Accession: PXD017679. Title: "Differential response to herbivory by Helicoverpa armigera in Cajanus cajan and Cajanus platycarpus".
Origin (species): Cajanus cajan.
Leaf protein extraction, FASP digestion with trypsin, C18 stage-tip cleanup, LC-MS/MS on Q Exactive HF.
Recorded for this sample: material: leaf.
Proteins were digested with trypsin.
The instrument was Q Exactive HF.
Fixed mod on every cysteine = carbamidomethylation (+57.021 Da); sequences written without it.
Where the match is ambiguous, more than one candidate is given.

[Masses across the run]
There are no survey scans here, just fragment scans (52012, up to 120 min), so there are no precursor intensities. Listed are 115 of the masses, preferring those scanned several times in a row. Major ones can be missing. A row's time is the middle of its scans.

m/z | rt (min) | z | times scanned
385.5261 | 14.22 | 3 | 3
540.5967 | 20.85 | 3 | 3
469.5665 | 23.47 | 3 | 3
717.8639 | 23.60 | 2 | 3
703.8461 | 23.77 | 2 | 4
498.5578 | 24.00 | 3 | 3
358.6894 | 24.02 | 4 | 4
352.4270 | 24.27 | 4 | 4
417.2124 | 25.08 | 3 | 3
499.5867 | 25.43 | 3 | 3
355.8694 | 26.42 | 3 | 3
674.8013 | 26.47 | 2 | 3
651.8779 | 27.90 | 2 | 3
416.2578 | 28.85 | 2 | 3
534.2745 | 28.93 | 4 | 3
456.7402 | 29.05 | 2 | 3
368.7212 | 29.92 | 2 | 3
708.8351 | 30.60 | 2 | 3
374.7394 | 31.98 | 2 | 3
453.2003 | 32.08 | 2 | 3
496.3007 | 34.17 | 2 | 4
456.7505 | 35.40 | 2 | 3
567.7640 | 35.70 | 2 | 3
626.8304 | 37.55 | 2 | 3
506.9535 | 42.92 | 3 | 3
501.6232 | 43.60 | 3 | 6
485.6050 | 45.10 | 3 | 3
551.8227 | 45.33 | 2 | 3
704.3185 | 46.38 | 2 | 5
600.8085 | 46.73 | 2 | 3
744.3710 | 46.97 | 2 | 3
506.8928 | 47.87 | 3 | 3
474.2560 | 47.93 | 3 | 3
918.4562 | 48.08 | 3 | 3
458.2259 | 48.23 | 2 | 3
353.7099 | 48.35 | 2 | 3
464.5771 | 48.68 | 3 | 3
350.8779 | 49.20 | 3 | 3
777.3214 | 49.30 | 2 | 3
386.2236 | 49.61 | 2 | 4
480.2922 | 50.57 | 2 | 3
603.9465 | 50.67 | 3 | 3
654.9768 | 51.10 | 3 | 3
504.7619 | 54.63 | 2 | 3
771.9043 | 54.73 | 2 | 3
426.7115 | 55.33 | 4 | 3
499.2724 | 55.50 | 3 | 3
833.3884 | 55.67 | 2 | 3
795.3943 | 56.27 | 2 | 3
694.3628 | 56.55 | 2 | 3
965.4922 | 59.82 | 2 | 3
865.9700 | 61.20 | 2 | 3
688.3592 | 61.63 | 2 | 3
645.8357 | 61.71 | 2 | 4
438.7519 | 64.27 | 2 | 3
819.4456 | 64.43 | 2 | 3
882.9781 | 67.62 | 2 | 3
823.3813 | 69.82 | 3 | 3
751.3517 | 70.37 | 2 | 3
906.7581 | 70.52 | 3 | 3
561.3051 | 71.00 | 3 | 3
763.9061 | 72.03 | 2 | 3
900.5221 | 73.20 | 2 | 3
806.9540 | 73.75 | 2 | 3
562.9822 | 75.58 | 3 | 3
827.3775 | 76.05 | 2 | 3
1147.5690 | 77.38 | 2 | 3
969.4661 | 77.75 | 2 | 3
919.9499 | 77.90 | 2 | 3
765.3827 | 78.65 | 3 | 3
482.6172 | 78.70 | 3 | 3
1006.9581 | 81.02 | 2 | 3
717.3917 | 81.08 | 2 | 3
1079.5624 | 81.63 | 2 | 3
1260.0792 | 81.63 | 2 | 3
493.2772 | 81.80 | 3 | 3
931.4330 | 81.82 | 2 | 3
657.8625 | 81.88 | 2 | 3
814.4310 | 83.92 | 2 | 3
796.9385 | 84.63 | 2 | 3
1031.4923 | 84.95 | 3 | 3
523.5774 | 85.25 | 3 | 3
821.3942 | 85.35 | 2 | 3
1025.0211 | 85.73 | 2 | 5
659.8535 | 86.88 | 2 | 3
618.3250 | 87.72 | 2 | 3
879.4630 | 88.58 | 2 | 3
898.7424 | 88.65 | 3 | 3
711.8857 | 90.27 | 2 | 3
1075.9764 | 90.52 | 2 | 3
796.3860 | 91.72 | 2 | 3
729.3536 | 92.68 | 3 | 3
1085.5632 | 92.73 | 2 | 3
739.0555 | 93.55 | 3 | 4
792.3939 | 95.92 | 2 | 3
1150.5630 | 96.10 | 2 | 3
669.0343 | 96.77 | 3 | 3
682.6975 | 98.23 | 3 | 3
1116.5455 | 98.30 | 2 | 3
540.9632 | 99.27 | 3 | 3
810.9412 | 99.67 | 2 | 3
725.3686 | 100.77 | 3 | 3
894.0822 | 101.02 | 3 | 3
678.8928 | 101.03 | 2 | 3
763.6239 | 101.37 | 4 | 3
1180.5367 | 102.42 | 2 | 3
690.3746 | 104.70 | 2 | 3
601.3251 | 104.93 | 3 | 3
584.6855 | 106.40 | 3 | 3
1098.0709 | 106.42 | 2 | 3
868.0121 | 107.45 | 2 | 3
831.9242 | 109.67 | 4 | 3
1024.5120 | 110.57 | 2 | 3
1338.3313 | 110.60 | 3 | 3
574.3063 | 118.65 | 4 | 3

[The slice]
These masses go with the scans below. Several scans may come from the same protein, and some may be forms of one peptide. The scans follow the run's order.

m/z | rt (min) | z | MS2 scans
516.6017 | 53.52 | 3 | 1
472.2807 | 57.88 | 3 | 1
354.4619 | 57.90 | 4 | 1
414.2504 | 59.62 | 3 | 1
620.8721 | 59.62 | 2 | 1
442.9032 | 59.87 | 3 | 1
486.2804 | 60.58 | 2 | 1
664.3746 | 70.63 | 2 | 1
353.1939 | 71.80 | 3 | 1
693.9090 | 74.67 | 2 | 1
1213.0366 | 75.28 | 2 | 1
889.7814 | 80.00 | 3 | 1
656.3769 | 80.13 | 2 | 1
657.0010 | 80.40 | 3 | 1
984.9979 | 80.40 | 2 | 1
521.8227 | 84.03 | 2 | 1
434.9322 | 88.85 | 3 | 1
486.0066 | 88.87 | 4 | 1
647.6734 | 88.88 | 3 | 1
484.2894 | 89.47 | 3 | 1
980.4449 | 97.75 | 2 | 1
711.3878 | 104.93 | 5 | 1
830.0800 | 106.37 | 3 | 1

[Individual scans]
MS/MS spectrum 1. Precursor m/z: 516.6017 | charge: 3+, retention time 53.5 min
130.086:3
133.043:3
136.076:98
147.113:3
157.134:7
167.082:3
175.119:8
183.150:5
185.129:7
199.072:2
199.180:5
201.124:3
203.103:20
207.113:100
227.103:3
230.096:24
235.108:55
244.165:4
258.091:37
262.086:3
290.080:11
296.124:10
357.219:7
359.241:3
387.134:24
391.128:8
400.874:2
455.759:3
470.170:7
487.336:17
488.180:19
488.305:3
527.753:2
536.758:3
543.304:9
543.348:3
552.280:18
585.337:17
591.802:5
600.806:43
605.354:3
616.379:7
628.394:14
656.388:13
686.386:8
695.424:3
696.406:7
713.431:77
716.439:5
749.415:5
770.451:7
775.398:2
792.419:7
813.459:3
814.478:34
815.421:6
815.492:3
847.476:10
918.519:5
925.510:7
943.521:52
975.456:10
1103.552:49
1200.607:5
Peak assignments:
147.113 → y1 +K
487.336 → y4 +ALR
616.379 → y5 +E
713.431 → y6 +P
357.219 → y6++
814.478 → y7 +T
943.521 → y8 +E
1103.552 → y9 +C
552.280 → y9++
1200.607 → y10 +P
600.806 → y10++
400.874 → y10+++
235.108 → b2 +AY
130.086 → y1-NH3
695.424 → y6-H2O
696.406 → y6-NH3
925.510 → y8-H2O
591.802 → y10-H2O++
207.113 → a2
157.134 → internal AL-CO
185.129 → internal AL
227.103 → internal PE
230.096 → internal PC-CO
258.091 → internal PC
262.086 → internal CE-CO
290.080 → internal CE
387.134 → internal PCE
391.128 → internal CET
488.180 → internal PCET
133.043 → immonium C(cam)
136.076 → immonium Y
Possible sequences:
* AYLPCETPEALRK - 0.99
Protein: Lipoxygenase (KK1_007736, A0A151U6X0)

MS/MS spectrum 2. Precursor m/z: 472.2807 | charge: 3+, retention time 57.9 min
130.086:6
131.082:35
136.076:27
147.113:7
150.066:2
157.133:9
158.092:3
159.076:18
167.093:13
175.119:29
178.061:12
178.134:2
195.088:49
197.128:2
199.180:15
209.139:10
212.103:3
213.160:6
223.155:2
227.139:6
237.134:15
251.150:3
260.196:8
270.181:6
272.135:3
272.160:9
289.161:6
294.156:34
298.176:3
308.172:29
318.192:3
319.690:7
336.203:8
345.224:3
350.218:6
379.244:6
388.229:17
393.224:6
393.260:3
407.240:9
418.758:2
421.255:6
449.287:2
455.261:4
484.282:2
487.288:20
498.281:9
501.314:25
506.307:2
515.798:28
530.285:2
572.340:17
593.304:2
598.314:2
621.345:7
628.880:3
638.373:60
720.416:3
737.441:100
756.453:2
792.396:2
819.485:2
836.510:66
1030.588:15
Peak assignments:
175.119 → y1 +R
289.161 → y2 +N
388.229 → y3 +V
501.314 → y4 +L
638.373 → y5 +H
319.690 → y5++
737.441 → y6 +V
836.510 → y7 +V
418.758 → y7++
487.288 → y8++ +H
1030.588 → y9 +G
515.798 → y9++
572.340 → y10++ +I
628.880 → y11++ +I
159.076 → b2 +SA
272.160 → b3 +I
158.092 → y1-NH3
272.135 → y2-NH3
484.282 → y4-NH3
621.345 → y5-NH3
720.416 → y6-NH3
819.485 → y7-NH3
131.082 → a2
167.093 → internal GH-CO
195.088 → internal GH
209.139 → internal HV-CO
213.160 → internal LV
223.155 → internal HL-CO
237.134 → internal HV
251.150 → internal HL
294.156 → internal GHV
308.172 → internal IGH
336.203 → internal HVV
350.218 → internal VHL
393.224 → internal GHVV
407.240 → internal IGHV
421.255 → internal IIGH
449.287 → internal VVHL
Possible sequences:
* SAIIGHVVHLVNR - 0.99
Protein: Protein kinase domain-containing protein (KK1_024565, A0A151SFE9)

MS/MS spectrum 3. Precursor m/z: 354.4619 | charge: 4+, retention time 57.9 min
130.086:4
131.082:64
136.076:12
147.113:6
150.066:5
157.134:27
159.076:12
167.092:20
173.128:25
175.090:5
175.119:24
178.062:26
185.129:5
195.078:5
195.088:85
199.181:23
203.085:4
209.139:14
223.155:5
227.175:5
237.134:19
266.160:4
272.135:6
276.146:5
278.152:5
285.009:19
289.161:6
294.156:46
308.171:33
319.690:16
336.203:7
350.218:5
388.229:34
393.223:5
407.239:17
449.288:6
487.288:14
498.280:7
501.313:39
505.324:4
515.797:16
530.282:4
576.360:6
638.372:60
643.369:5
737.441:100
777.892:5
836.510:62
Same neutral mass as scan 2, in a different charge state and at about the same time. Shared peaks include scan 2's y3, y4, y5, y5++, y6, y7, y8++ and y9++.
Peak assignments:
175.119 → y1 +R
289.161 → y2 +N
388.229 → y3 +V
501.313 → y4 +L
638.372 → y5 +H
319.690 → y5++
737.441 → y6 +V
836.510 → y7 +V
487.288 → y8++ +H
515.797 → y9++ +G
159.076 → b2 +SA
272.135 → y2-NH3
131.082 → a2
157.134 → internal AI-CO
167.092 → internal GH-CO
185.129 → internal AI
195.088 → internal GH
199.181 → internal II-CO
209.139 → internal HV-CO
227.175 → internal II
237.134 → internal HV
294.156 → internal GHV
308.171 → internal IGH
336.203 → internal HVV
350.218 → internal VHL
393.223 → internal GHVV
407.239 → internal IGHV
449.288 → internal VVHL
Possible sequences:
* SAIIGHVVHLVNR - 0.99
Protein: Protein kinase domain-containing protein (KK1_024565, A0A151SFE9)

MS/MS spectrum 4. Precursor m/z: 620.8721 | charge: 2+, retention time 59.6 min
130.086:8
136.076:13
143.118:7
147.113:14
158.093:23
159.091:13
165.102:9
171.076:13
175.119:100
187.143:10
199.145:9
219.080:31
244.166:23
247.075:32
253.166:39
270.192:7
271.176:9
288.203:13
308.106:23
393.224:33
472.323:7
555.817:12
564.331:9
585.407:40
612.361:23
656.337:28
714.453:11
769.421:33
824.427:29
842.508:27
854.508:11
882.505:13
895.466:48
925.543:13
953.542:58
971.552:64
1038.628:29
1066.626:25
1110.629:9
Peak assignments:
175.119 → y1 +R
288.203 → y2 +L
472.323 → y4 +IA
585.407 → y5 +L
714.453 → y6 +E
842.508 → y7 +Q
971.552 → y8 +E
564.331 → y9++ +R
270.192 → b2 +LR
656.337 → b5 +EQE
769.421 → b6 +L
882.505 → b7 +I
953.542 → b8 +A
1066.626 → b9 +L
158.093 → y1-NH3
271.176 → y2-NH3
1110.629 → y9-NH3
555.817 → y9-NH3++
253.166 → b2-NH3
854.508 → a7
925.543 → a8
1038.628 → a9
612.361 → precursor-NH3++
Possible sequences:
* LREQELIALR - 0.99
Protein: Lipoxygenase (KK1_007736, A0A151U6X0)

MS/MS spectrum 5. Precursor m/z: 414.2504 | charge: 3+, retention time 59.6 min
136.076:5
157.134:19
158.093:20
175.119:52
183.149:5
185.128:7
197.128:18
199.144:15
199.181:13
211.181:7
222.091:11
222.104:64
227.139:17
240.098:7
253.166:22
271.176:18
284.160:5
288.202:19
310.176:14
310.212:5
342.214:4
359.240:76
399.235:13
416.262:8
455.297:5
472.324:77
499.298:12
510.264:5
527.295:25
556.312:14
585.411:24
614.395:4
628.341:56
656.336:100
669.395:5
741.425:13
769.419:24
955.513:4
Same neutral mass as scan 4, at another charge and at about the same time. Recurring here: scan 4's b5, b6, y1, y2, y4 and y5.
Peak assignments:
175.119 → y1 +R
288.202 → y2 +L
359.240 → y3 +A
472.324 → y4 +I
585.411 → y5 +L
399.235 → b3 +LRE
527.295 → b4 +Q
656.336 → b5 +E
769.419 → b6 +L
158.093 → y1-NH3
271.176 → y2-NH3
342.214 → y3-NH3
455.297 → y4-NH3
253.166 → b2-NH3
510.264 → b4-NH3
499.298 → a4
628.341 → a5
741.425 → a6
157.134 → internal IA-CO
185.128 → internal IA
Possible sequences:
* LREQELIALR - 0.99
Protein: Lipoxygenase (KK1_007736, A0A151U6X0)

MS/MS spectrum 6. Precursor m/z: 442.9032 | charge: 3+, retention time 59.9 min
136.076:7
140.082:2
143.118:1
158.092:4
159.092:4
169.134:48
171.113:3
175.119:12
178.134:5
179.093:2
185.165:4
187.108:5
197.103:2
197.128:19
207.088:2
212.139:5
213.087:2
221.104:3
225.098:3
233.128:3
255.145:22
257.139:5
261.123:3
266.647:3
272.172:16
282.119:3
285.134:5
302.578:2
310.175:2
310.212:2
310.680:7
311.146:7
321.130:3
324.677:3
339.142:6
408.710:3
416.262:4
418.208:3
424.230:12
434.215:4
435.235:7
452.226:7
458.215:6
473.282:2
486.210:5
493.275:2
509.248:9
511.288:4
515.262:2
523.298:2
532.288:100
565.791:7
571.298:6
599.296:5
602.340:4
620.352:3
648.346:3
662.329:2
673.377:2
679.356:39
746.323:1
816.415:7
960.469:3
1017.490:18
Peak assignments:
175.119 → y1 +R
272.172 → y2 +P
435.235 → y3 +Y
532.288 → y4 +P
266.647 → y4++
679.356 → y5 +F
816.415 → y6 +H
408.710 → y6++
452.226 → y7++ +S
960.469 → y8 +G
1017.490 → y9 +G
509.248 → y9++
565.791 → y10++ +L
197.128 → b2 +PV
310.212 → b3 +L
511.288 → b6 +GGS
648.346 → b7 +H
324.677 → b7++
158.092 → y1-NH3
255.145 → y2-NH3
418.208 → y3-NH3
515.262 → y4-NH3
662.329 → y5-NH3
493.275 → b6-H2O
169.134 → a2
620.352 → a7
143.118 → internal LG-CO
171.113 → internal LG
197.103 → internal SH-CO
207.088 → internal SH-H2O
225.098 → internal SH
233.128 → internal PY-CO
257.139 → internal HF-CO
261.123 → internal PY
282.119 → internal GSH
285.134 → internal HF
339.142 → internal GGSH
136.076 → immonium Y
Possible sequences:
* PVLGGSHFPYPR - 0.99
Protein: Lipoxygenase (KK1_007736, A0A151U6X0)

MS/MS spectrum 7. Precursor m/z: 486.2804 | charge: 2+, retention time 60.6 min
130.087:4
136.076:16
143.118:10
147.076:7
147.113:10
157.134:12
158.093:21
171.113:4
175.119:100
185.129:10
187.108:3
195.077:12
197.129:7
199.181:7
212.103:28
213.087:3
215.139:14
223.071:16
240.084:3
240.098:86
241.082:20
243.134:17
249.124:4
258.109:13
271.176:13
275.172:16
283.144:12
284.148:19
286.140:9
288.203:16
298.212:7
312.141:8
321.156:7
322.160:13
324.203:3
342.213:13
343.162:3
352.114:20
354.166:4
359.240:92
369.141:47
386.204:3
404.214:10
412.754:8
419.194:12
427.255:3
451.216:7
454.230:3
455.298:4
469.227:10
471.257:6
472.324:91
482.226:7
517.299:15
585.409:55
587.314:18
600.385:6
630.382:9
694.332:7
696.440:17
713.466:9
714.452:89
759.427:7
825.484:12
Relative to scan 5, this peptide measures about 269.18 Da lighter. Shared peaks include that scan's y1, y2, y3, y4 and y5. Moved by the same mass: that scan's b4 to 258.109 (b2 here).
Peak assignments:
175.119 → y1 +R
288.203 → y2 +L
359.240 → y3 +A
472.324 → y4 +I
585.409 → y5 +L
714.452 → y6 +E
258.109 → b2 +EQ
158.093 → y1-NH3
271.176 → y2-NH3
342.213 → y3-NH3
455.298 → y4-NH3
696.440 → y6-H2O
825.484 → y7-NH3
412.754 → y7-H2O++
240.098 → b2-H2O
241.082 → b2-NH3
369.141 → b3-H2O
482.226 → b4-H2O
157.134 → internal IA-CO
185.129 → internal IA
215.139 → internal EL-CO
243.134 → internal EL
298.212 → internal LIA
427.255 → internal ELIA
Possible sequences:
* EQELIALR - 0.99
Protein: Lipoxygenase (KK1_007736, A0A151U6X0)

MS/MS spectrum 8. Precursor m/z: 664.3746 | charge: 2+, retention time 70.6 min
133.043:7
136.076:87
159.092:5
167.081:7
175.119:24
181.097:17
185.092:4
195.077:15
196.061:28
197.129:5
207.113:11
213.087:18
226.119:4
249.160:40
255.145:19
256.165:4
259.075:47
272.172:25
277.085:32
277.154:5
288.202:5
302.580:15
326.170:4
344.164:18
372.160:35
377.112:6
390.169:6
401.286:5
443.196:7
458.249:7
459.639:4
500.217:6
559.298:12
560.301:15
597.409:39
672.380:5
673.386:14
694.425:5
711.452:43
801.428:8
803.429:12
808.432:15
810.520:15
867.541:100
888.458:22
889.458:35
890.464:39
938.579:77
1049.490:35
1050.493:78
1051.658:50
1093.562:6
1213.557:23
Peak assignments:
175.119 → y1 +R
288.202 → y2 +I
401.286 → y3 +I
597.409 → y5 +PV
711.452 → y6 +N
810.520 → y7 +V
867.541 → y8 +G
938.579 → y9 +A
1051.658 → y10 +L
277.085 → b2 +EM[+15.9949]
390.169 → b3 +L
694.425 → y6-NH3
213.087 → b2-CH4SO
259.075 → b2-H2O
326.170 → b3-CH4SO
372.160 → b3-H2O
443.196 → b4-H2O
500.217 → b5-H2O
197.129 → internal PV
Possible sequences:
* EM[+15.9949]LAGVNPVIIR - 0.99
Protein: Lipoxygenase (KK1_007736, A0A151U6X0)
Looks chimeric with: IYCSELTWPR, 2+, precursor 662.82. Ions: y2 272.172, b2 277.154, y3 458.249, y4 559.298, y5 672.380, y6 801.428, y7 888.458

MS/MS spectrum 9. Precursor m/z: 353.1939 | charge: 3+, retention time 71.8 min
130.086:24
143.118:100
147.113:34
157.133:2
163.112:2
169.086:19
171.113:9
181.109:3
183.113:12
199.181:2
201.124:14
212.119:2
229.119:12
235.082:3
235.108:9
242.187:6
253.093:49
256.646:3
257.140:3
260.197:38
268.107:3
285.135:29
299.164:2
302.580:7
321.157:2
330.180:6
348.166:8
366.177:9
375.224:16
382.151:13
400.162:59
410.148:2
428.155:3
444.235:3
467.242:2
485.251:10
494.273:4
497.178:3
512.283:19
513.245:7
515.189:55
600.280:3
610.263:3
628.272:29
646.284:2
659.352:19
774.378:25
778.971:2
Peak assignments:
147.113 → y1 +K
260.197 → y2 +I
375.224 → y3 +D
512.283 → y4 +H
256.646 → y4++
659.352 → y5 +F
330.180 → y5++
774.378 → y6 +D
444.235 → y7++ +L
171.113 → b2 +GL
130.086 → y1-NH3
242.187 → y2-H2O
494.273 → y4-H2O
143.118 → a2
201.124 → internal LD-CO
229.119 → internal LD
253.093 → internal HD
257.140 → internal FH-CO
285.135 → internal FH
366.177 → internal HDI
400.162 → internal DFH
513.245 → internal LDFH
515.189 → internal DFHD
Possible sequences:
* GLLDFHDIK - 0.99
Protein: Lipoxygenase (KK1_007736, A0A151U6X0)

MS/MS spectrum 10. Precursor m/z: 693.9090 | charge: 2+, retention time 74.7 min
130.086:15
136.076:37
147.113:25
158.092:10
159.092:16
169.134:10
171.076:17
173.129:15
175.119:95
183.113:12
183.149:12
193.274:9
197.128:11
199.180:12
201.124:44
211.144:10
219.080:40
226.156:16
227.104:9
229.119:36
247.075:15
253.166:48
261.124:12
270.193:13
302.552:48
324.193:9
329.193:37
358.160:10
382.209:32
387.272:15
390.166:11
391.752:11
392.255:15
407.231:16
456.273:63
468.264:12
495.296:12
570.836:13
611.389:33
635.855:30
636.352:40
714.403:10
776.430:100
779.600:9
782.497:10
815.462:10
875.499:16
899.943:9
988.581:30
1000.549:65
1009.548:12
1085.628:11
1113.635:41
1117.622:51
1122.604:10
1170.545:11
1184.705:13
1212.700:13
Peak assignments:
175.119 → y1 +R
387.272 → y3 +LV
776.430 → y6 +PYE
875.499 → y7 +V
988.581 → y8 +L
1117.622 → y9 +E
270.193 → b2 +LR
611.389 → b5 +ELV
1000.549 → b8 +PYE
1113.635 → b9 +L
1212.700 → b10 +V
158.092 → y1-NH3
253.166 → b2-NH3
382.209 → b3-NH3
495.296 → b4-NH3
1184.705 → a10
169.134 → internal VP-CO
197.128 → internal VP
261.124 → internal PY
390.166 → internal PYE
136.076 → immonium Y
Possible sequences:
* LRELVPYELVR - 0.99
Protein: Lipoxygenase (KK1_007736, A0A151U6X0)

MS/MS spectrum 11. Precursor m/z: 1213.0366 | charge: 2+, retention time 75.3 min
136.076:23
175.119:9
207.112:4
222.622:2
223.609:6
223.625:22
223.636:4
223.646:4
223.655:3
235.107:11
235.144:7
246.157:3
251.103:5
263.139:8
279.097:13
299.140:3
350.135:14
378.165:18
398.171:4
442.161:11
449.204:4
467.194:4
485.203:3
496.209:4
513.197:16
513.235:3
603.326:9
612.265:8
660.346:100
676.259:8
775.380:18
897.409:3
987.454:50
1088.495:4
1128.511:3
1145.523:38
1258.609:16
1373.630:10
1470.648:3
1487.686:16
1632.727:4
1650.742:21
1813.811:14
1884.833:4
Peak assignments:
175.119 → y1 +R
246.157 → y2 +A
603.326 → y5 +PPY
660.346 → y6 +G
775.380 → y7 +D
987.454 → y9 +PD
1088.495 → y10 +T
1145.523 → y11 +G
1258.609 → y12 +L
1373.630 → y13 +D
1487.686 → y14 +N
1650.742 → y15 +Y
1813.811 → y16 +Y
1884.833 → y17 +A
263.139 → b2 +VY
378.165 → b3 +D
612.265 → b5 +YA
1128.511 → y11-NH3
1470.648 → y14-NH3
1632.727 → y15-H2O
235.144 → a2
207.112 → internal YA-CO
235.107 → internal YA
251.103 → internal YD-CO
279.097 → internal YD
350.135 → internal DYA
398.171 → internal YAY
442.161 → internal YDY
513.197 → internal YDYA
136.076 → immonium Y
Possible sequences:
* VYDYAYYNDLGTPDDGPPYAR - 0.99
Protein: Lipoxygenase (KK1_007736, A0A151U6X0)

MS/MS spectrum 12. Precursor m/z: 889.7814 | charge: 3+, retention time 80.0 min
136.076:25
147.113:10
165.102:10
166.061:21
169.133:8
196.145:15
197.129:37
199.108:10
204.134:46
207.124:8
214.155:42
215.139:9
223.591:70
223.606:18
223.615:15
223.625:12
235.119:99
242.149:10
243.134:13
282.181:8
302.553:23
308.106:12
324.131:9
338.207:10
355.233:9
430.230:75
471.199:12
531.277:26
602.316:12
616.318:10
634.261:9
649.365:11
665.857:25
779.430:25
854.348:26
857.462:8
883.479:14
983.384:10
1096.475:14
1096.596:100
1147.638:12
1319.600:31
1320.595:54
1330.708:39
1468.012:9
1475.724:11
Peak assignments:
147.113 → y1 +K
204.134 → y2 +G
430.230 → y4 +PE
531.277 → y5 +T
602.316 → y6 +A
1096.596 → y11
1330.708 → y13 +PH
665.857 → y13++
242.149 → b2 +QL
355.233 → b3 +L
338.207 → b3-NH3
1319.600 → b11-H2O
1320.595 → b11-NH3
214.155 → a2
199.108 → internal TP
207.124 → internal PH-CO
215.139 → internal LE-CO
235.119 → internal PH
243.134 → internal LE
324.131 → internal HAD
471.199 → internal FHAD
616.318 → internal PHPGNL
136.076 → immonium Y
Possible sequences:
* QLLEYGYFHADPHPGNLLATPEGK - 0.90
Protein: Protein kinase domain-containing protein (KK1_024565, A0A151SFE9)

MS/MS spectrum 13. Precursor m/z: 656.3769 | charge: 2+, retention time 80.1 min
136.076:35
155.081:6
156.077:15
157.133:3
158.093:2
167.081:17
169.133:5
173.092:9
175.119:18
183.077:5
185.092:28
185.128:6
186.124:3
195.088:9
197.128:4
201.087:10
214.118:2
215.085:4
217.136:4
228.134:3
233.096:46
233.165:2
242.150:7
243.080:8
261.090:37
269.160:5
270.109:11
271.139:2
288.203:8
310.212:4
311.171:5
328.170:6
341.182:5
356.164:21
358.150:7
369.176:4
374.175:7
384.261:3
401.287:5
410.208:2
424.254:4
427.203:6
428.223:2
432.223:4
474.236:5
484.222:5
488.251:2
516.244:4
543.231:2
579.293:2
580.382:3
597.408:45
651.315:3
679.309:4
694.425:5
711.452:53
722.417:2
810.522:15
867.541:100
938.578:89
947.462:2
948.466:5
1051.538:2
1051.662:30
Against scan 8, the neutral mass is about 16.00 Da lighter. Shared peaks include that scan's y2, y3, y5, y6, y7, y8, y9 and y10. Shifted by that mass: that scan's b2 to 261.090, b3 to 374.175.
Peak assignments:
175.119 → y1 +R
288.203 → y2 +I
401.287 → y3 +I
597.408 → y5 +PV
711.452 → y6 +N
810.522 → y7 +V
867.541 → y8 +G
938.578 → y9 +A
1051.662 → y10 +L
261.090 → b2 +EM
374.175 → b3 +L
158.093 → y1-NH3
384.261 → y3-NH3
580.382 → y5-NH3
694.425 → y6-NH3
243.080 → b2-H2O
356.164 → b3-H2O
427.203 → b4-H2O
484.222 → b5-H2O
233.096 → a2
157.133 → internal LA-CO
169.133 → internal PV-CO
185.128 → internal LA
186.124 → internal VN-CO
197.128 → internal PV
214.118 → internal VN
228.134 → internal AGV
242.150 → internal LAG
271.139 → internal GVN
310.212 → internal PVI
311.171 → internal VNP
424.254 → internal NPVI
Possible sequences:
* EMLAGVNPVIIR - 0.99
Protein: Lipoxygenase (KK1_007736, A0A151U6X0)

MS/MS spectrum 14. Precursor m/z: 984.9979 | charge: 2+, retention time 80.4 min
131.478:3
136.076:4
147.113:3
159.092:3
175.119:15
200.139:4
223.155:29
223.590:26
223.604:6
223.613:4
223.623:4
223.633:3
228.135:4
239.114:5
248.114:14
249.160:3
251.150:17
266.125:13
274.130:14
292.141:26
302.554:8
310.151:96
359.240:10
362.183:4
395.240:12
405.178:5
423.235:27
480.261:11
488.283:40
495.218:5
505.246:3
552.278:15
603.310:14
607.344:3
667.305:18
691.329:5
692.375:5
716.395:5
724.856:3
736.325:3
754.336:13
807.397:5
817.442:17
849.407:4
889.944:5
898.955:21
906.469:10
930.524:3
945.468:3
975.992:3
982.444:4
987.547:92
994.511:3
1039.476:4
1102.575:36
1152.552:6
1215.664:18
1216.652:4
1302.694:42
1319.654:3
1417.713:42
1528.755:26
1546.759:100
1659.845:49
Peak assignments:
175.119 → y1 +R
359.240 → y3 +AI
488.283 → y4 +E
603.310 → y5 +D
716.395 → y6 +I
817.442 → y7 +T
930.524 → y8 +L
987.547 → y9 +G
1102.575 → y10 +D
1215.664 → y11 +L
1302.694 → y12 +S
1417.713 → y13 +D
1546.759 → y14 +E
1659.845 → y15 +I
898.955 → y16++ +H
310.151 → b3 +ATH
423.235 → b4 +I
552.278 → b5 +E
667.305 → b6 +D
754.336 → b7 +S
982.444 → b9 +LD
1039.476 → b10 +G
1152.552 → b11 +L
1528.755 → y14-H2O
889.944 → y16-H2O++
292.141 → b3-H2O
736.325 → b7-H2O
849.407 → b8-H2O
395.240 → a4
975.992 → precursor-H2O++
223.155 → internal HI-CO
239.114 → internal TH
251.150 → internal HI
495.218 → internal HIED
Possible sequences:
* ATHIEDSLDGLTIDEAIR - 0.99
Protein: Lipoxygenase (KK1_007736, A0A151U6X0)

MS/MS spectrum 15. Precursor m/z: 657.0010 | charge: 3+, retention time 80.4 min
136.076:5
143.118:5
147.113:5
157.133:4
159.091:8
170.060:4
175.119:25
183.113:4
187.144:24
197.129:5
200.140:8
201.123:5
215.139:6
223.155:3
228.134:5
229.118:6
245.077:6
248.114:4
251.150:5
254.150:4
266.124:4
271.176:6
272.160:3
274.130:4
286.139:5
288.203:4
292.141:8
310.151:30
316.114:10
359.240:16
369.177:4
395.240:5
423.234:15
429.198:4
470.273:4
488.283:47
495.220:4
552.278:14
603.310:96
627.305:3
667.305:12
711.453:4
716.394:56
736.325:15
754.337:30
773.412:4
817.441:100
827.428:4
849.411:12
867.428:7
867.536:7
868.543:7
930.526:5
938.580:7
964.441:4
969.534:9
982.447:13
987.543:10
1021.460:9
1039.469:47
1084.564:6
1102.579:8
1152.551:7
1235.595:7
The same neutral mass as scan 14, at another charge and at about the same time. The peaks in common include scan 14's y3, y4, y5, y6, y7, y8, y9 and y10.
Peak assignments:
175.119 → y1 +R
288.203 → y2 +I
359.240 → y3 +A
488.283 → y4 +E
603.310 → y5 +D
716.394 → y6 +I
817.441 → y7 +T
930.526 → y8 +L
987.543 → y9 +G
1102.579 → y10 +D
310.151 → b3 +ATH
423.234 → b4 +I
552.278 → b5 +E
667.305 → b6 +D
754.337 → b7 +S
867.428 → b8 +L
982.447 → b9 +D
1039.469 → b10 +G
1152.551 → b11 +L
627.305 → b12++ +T
271.176 → y2-NH3
470.273 → y4-H2O
969.534 → y9-H2O
1084.564 → y10-H2O
292.141 → b3-H2O
736.325 → b7-H2O
849.411 → b8-H2O
964.441 → b9-H2O
1021.460 → b10-H2O
1235.595 → b12-H2O
395.240 → a4
183.113 → internal SL-H2O
187.144 → internal LT-CO
197.129 → internal LT-H2O
201.123 → internal SL
215.139 → internal LT
223.155 → internal HI-CO
229.118 → internal LD
245.077 → internal ED
251.150 → internal HI
254.150 → internal GLT-H2O
272.160 → internal GLT
286.139 → internal LDG
316.114 → internal DEA
429.198 → internal IDEA
495.220 → internal HIED
Possible sequences:
* ATHIEDSLDGLTIDEAIR - 0.99
Protein: Lipoxygenase (KK1_007736, A0A151U6X0)

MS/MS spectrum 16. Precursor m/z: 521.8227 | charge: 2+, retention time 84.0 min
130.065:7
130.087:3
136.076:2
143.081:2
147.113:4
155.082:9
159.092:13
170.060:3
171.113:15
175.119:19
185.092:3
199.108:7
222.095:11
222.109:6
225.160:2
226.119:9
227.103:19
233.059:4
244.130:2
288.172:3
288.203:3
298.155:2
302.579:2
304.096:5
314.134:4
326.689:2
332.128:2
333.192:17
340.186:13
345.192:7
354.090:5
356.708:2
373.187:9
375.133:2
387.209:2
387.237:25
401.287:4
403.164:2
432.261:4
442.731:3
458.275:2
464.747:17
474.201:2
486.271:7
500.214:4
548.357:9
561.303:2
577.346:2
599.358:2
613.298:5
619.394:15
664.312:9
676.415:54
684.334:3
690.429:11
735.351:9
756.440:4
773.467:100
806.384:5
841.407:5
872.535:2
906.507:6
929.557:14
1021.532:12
Peak assignments:
175.119 → y1 +R
288.203 → y2 +I
401.287 → y3 +I
548.357 → y4 +F
619.394 → y5 +A
676.415 → y6 +G
773.467 → y7 +P
387.237 → y7++
872.535 → y8 +V
929.557 → y9 +G
171.113 → b2 +IG
756.440 → y7-NH3
155.082 → internal PG
226.119 → internal PGA
373.187 → internal PGAF
486.271 → internal PGAFI
599.358 → internal PGAFII
Possible sequences:
* IGVPGAFIIR - 0.99
Protein: Lipoxygenase (KK1_007736, A0A151U6X0)

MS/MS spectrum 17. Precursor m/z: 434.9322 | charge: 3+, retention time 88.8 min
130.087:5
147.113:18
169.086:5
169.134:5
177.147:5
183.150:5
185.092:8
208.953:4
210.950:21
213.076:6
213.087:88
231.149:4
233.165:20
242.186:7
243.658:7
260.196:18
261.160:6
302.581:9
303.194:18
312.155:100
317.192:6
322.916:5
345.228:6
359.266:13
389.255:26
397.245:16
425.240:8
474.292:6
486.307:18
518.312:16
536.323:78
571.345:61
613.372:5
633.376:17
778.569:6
Peak assignments:
147.113 → y1 +K
260.196 → y2 +I
359.266 → y3 +V
474.292 → y4 +D
571.345 → y5 +P
261.160 → b2 +FL
389.255 → b3 +K
536.323 → b4 +F
633.376 → b5 +P
317.192 → b5++
130.087 → y1-NH3
242.186 → y2-H2O
518.312 → b4-H2O
233.165 → a2
185.092 → internal PD-CO
213.087 → internal PD
312.155 → internal VPD
425.240 → internal PDVI
486.307 → internal LKFP
Possible sequences:
* FLKFPVPDVIK - 0.99
Protein: Lipoxygenase (KK1_007736, A0A151U6X0)

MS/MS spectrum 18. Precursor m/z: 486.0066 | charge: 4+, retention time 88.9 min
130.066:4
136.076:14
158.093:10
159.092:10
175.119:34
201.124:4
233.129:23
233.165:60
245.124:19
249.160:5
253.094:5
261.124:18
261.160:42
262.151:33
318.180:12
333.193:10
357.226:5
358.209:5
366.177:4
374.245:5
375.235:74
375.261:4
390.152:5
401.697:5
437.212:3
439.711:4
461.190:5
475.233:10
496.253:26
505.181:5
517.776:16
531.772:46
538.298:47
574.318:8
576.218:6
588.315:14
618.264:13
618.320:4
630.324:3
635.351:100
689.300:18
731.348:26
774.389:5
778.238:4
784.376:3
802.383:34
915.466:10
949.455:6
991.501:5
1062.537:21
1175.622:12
Peak assignments:
175.119 → y1 +R
262.151 → y2 +S
375.235 → y3 +I
538.298 → y4 +Y
635.351 → y5 +P
318.180 → y5++
261.160 → b2 +LF
374.245 → b3 +I
991.501 → b8
496.253 → b8++
1062.537 → b9 +A
531.772 → b9++
1175.622 → b10 +L
588.315 → b10++
158.093 → y1-NH3
245.124 → y2-NH3
357.226 → y3-H2O
358.209 → y3-NH3
618.320 → y5-NH3
233.165 → a2
201.124 → internal IS
233.129 → internal PY-CO
253.094 → internal DH
261.124 → internal PY
366.177 → internal LDH
390.152 → internal DHH
437.212 → internal HDAL
461.190 → internal HHDA
505.181 → internal DHHD
136.076 → immonium Y
Possible sequences:
* LFILDHHDALMPYISR - 0.99
Protein: Lipoxygenase (KK1_007736, A0A151U6X0)

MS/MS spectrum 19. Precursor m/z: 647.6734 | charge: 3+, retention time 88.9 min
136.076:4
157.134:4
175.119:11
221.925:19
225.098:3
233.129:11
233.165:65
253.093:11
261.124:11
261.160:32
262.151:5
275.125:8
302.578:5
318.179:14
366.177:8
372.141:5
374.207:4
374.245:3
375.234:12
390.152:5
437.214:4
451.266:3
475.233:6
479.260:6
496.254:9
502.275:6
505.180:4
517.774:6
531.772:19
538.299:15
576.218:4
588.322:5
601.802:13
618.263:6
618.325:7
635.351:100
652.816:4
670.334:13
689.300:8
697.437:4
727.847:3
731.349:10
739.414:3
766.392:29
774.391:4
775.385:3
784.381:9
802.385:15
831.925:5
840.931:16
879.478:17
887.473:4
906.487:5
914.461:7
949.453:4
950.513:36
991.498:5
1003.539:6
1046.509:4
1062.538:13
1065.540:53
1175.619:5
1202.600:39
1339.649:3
Same neutral mass as scan 18, at another charge and at about the same time. Shared peaks include scan 18's b9++, b10, y1, y2, y3, y4, y5 and y5++.
Peak assignments:
175.119 → y1 +R
262.151 → y2 +S
375.234 → y3 +I
538.299 → y4 +Y
635.351 → y5 +P
318.179 → y5++
766.392 → y6 +M
879.478 → y7 +L
950.513 → y8 +A
1065.540 → y9 +D
1202.600 → y10 +H
601.802 → y10++
1339.649 → y11 +H
670.334 → y11++
727.847 → y12++ +D
784.381 → y13++ +L
840.931 → y14++ +I
914.461 → y15++ +F
261.160 → b2 +LF
374.245 → b3 +I
739.414 → b6 +LDH
991.498 → b8 +HD
496.254 → b8++
1062.538 → b9 +A
531.772 → b9++
1175.619 → b10 +L
618.325 → y5-NH3
775.385 → y13-H2O++
831.925 → y14-H2O++
233.165 → a2
225.098 → internal DH-CO
233.129 → internal PY-CO
253.093 → internal DH
261.124 → internal PY
275.125 → internal HH
366.177 → internal LDH
374.207 → internal PYI
390.152 → internal DHH
437.214 → internal HDAL
479.260 → internal ILDH
505.180 → internal DHHD
136.076 → immonium Y
Possible sequences:
* LFILDHHDALMPYISR - 0.99
Protein: Lipoxygenase (KK1_007736, A0A151U6X0)

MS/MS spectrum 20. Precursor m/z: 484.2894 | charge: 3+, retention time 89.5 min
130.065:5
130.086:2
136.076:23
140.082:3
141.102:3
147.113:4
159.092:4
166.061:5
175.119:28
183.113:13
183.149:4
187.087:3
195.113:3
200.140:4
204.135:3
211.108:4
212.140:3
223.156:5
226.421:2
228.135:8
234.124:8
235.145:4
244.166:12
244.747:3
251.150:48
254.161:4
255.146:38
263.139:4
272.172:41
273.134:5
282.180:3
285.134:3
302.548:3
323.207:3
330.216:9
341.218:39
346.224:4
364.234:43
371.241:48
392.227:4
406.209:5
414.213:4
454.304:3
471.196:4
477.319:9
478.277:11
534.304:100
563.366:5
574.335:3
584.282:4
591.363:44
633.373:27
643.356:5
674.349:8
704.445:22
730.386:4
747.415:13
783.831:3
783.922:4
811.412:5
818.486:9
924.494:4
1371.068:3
Peak assignments:
175.119 → y1 +R
272.172 → y2 +P
371.241 → y3 +V
534.304 → y4 +Y
633.373 → y5 +V
747.415 → y6 +N
251.150 → b2 +LH
364.234 → b3 +L
477.319 → b4 +L
591.363 → b5 +N
704.445 → b6 +L
818.486 → b7 +N
254.161 → y2-H2O
255.146 → y2-NH3
730.386 → y6-NH3
346.224 → b3-H2O
574.335 → b5-NH3
223.156 → a2
563.366 → a5
235.145 → internal VY-CO
263.139 → internal VY
454.304 → internal LLNL
478.277 → internal HLLN
136.076 → immonium Y
Possible sequences:
* LHLLNLNVYVPR - 0.99
Protein: Lipoxygenase (KK1_007736, A0A151U6X0)
Looks chimeric with: LNWLLHFGEPPK, 3+, precursor 484.27. Ions: y1 147.113, b2 228.135, y2 244.166, y3 341.218, b3 414.213, y6 674.349, y7 811.412, y8 924.494

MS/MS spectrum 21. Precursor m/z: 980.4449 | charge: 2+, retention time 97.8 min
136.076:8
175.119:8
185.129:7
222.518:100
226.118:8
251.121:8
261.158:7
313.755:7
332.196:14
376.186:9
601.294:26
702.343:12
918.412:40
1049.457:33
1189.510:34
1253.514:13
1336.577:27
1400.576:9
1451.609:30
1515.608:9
Peak assignments:
175.119 → y1 +R
601.294 → y5
702.343 → y6 +T
918.412 → y8 +SE
1049.457 → y9 +M
1253.514 → y11 +GM[+15.9949]
1400.576 → y12 +F
1515.608 → y13 +D
185.129 → b2 +LA
332.196 → b3 +F
1189.510 → y11-CH4SO
1336.577 → y12-CH4SO
1451.609 → y13-CH4SO
261.158 → internal FL
376.186 → internal FLD
Possible sequences:
* LAFLDFGM[+15.9949]MSETPEEAR - 0.95
Protein: Protein kinase domain-containing protein (KK1_024565, A0A151SFE9)

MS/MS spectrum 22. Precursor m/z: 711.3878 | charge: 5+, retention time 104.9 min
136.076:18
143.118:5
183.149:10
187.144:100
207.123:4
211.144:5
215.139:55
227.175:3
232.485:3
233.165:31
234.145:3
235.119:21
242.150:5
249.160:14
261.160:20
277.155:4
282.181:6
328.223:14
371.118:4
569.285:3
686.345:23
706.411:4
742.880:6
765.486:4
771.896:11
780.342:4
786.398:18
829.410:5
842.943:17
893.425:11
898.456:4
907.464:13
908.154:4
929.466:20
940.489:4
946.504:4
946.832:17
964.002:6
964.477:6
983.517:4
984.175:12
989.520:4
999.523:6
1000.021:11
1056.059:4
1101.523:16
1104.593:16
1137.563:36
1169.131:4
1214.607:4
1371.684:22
Peak assignments: no assignments
Possible sequences: unassigned

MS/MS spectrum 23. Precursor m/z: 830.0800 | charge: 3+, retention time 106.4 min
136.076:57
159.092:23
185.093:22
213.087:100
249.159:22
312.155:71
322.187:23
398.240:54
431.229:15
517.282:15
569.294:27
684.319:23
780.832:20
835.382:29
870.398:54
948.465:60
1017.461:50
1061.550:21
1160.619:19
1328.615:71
Peak assignments:
569.294 → y5
684.319 → y6 +D
870.398 → y7 +W
1017.461 → y8 +F
1328.615 → y11 +PDV
835.382 → b7
948.465 → b8 +I
1061.550 → b9 +L
1160.619 → b10 +V
249.159 → a2
185.093 → internal PD-CO
213.087 → internal PD
312.155 → internal VPD
136.076 → immonium Y
159.092 → immonium W
Possible sequences:
* LYADKEDILVPDVFWDYTSAK - 0.90
Protein: a variant or close relative of Protein kinase domain-containing protein (KK1_024565, A0A151SFE9)

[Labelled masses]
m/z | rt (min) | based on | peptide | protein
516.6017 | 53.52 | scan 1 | AYLPCETPEALRK | Lipoxygenase (A0A151U6X0)
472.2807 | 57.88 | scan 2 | SAIIGHVVHLVNR | Protein kinase domain-containing protein (A0A151SFE9)
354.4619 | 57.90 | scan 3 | SAIIGHVVHLVNR | Protein kinase domain-containing protein (A0A151SFE9)
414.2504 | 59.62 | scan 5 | LREQELIALR | Lipoxygenase (A0A151U6X0)
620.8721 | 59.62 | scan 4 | LREQELIALR | Lipoxygenase (A0A151U6X0)
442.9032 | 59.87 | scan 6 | PVLGGSHFPYPR | Lipoxygenase (A0A151U6X0)
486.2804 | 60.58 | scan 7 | EQELIALR | Lipoxygenase (A0A151U6X0)
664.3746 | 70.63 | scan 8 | EM[+15.9949]LAGVNPVIIR | Lipoxygenase (A0A151U6X0)
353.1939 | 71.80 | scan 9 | GLLDFHDIK | Lipoxygenase (A0A151U6X0)
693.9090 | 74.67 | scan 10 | LRELVPYELVR | Lipoxygenase (A0A151U6X0)
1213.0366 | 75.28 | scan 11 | VYDYAYYNDLGTPDDGPPYAR | Lipoxygenase (A0A151U6X0)
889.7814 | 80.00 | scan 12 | QLLEYGYFHADPHPGNLLATPEGK | Protein kinase domain-containing protein (A0A151SFE9)
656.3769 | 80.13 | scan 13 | EMLAGVNPVIIR | Lipoxygenase (A0A151U6X0)
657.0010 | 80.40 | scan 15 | ATHIEDSLDGLTIDEAIR | Lipoxygenase (A0A151U6X0)
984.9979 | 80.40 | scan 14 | ATHIEDSLDGLTIDEAIR | Lipoxygenase (A0A151U6X0)
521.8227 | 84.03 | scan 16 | IGVPGAFIIR | Lipoxygenase (A0A151U6X0)
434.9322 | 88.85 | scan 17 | FLKFPVPDVIK | Lipoxygenase (A0A151U6X0)
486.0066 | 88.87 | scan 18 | LFILDHHDALMPYISR | Lipoxygenase (A0A151U6X0)
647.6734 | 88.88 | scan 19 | LFILDHHDALMPYISR | Lipoxygenase (A0A151U6X0)
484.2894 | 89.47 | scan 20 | LHLLNLNVYVPR | Lipoxygenase (A0A151U6X0)
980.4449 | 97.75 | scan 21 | LAFLDFGM[+15.9949]MSETPEEAR | Protein kinase domain-containing protein (A0A151SFE9)
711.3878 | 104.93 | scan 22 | no label | -
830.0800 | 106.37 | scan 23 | LYADKEDILVPDVFWDYTSAK | a variant or close relative of Protein kinase domain-containing protein (A0A151SFE9)

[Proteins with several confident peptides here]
- Scans 1, 4, 5, 6, 7, 8, 9, 10, 11, 13, 14, 15, 16, 17, 18, 19 and 20: 13 peptides of Lipoxygenase (KK1_007736, A0A151U6X0). These scans cover residues 26-34, 103-112, 160-182, 195-227, 246-257, 321-331, 341-351, 366-377, 402-419 and 423-438 of its 861 residues.
- Scans 2, 3, 12, 21 and 23: 4 peptides of Protein kinase domain-containing protein (KK1_024565, A0A151SFE9) or of its close relatives.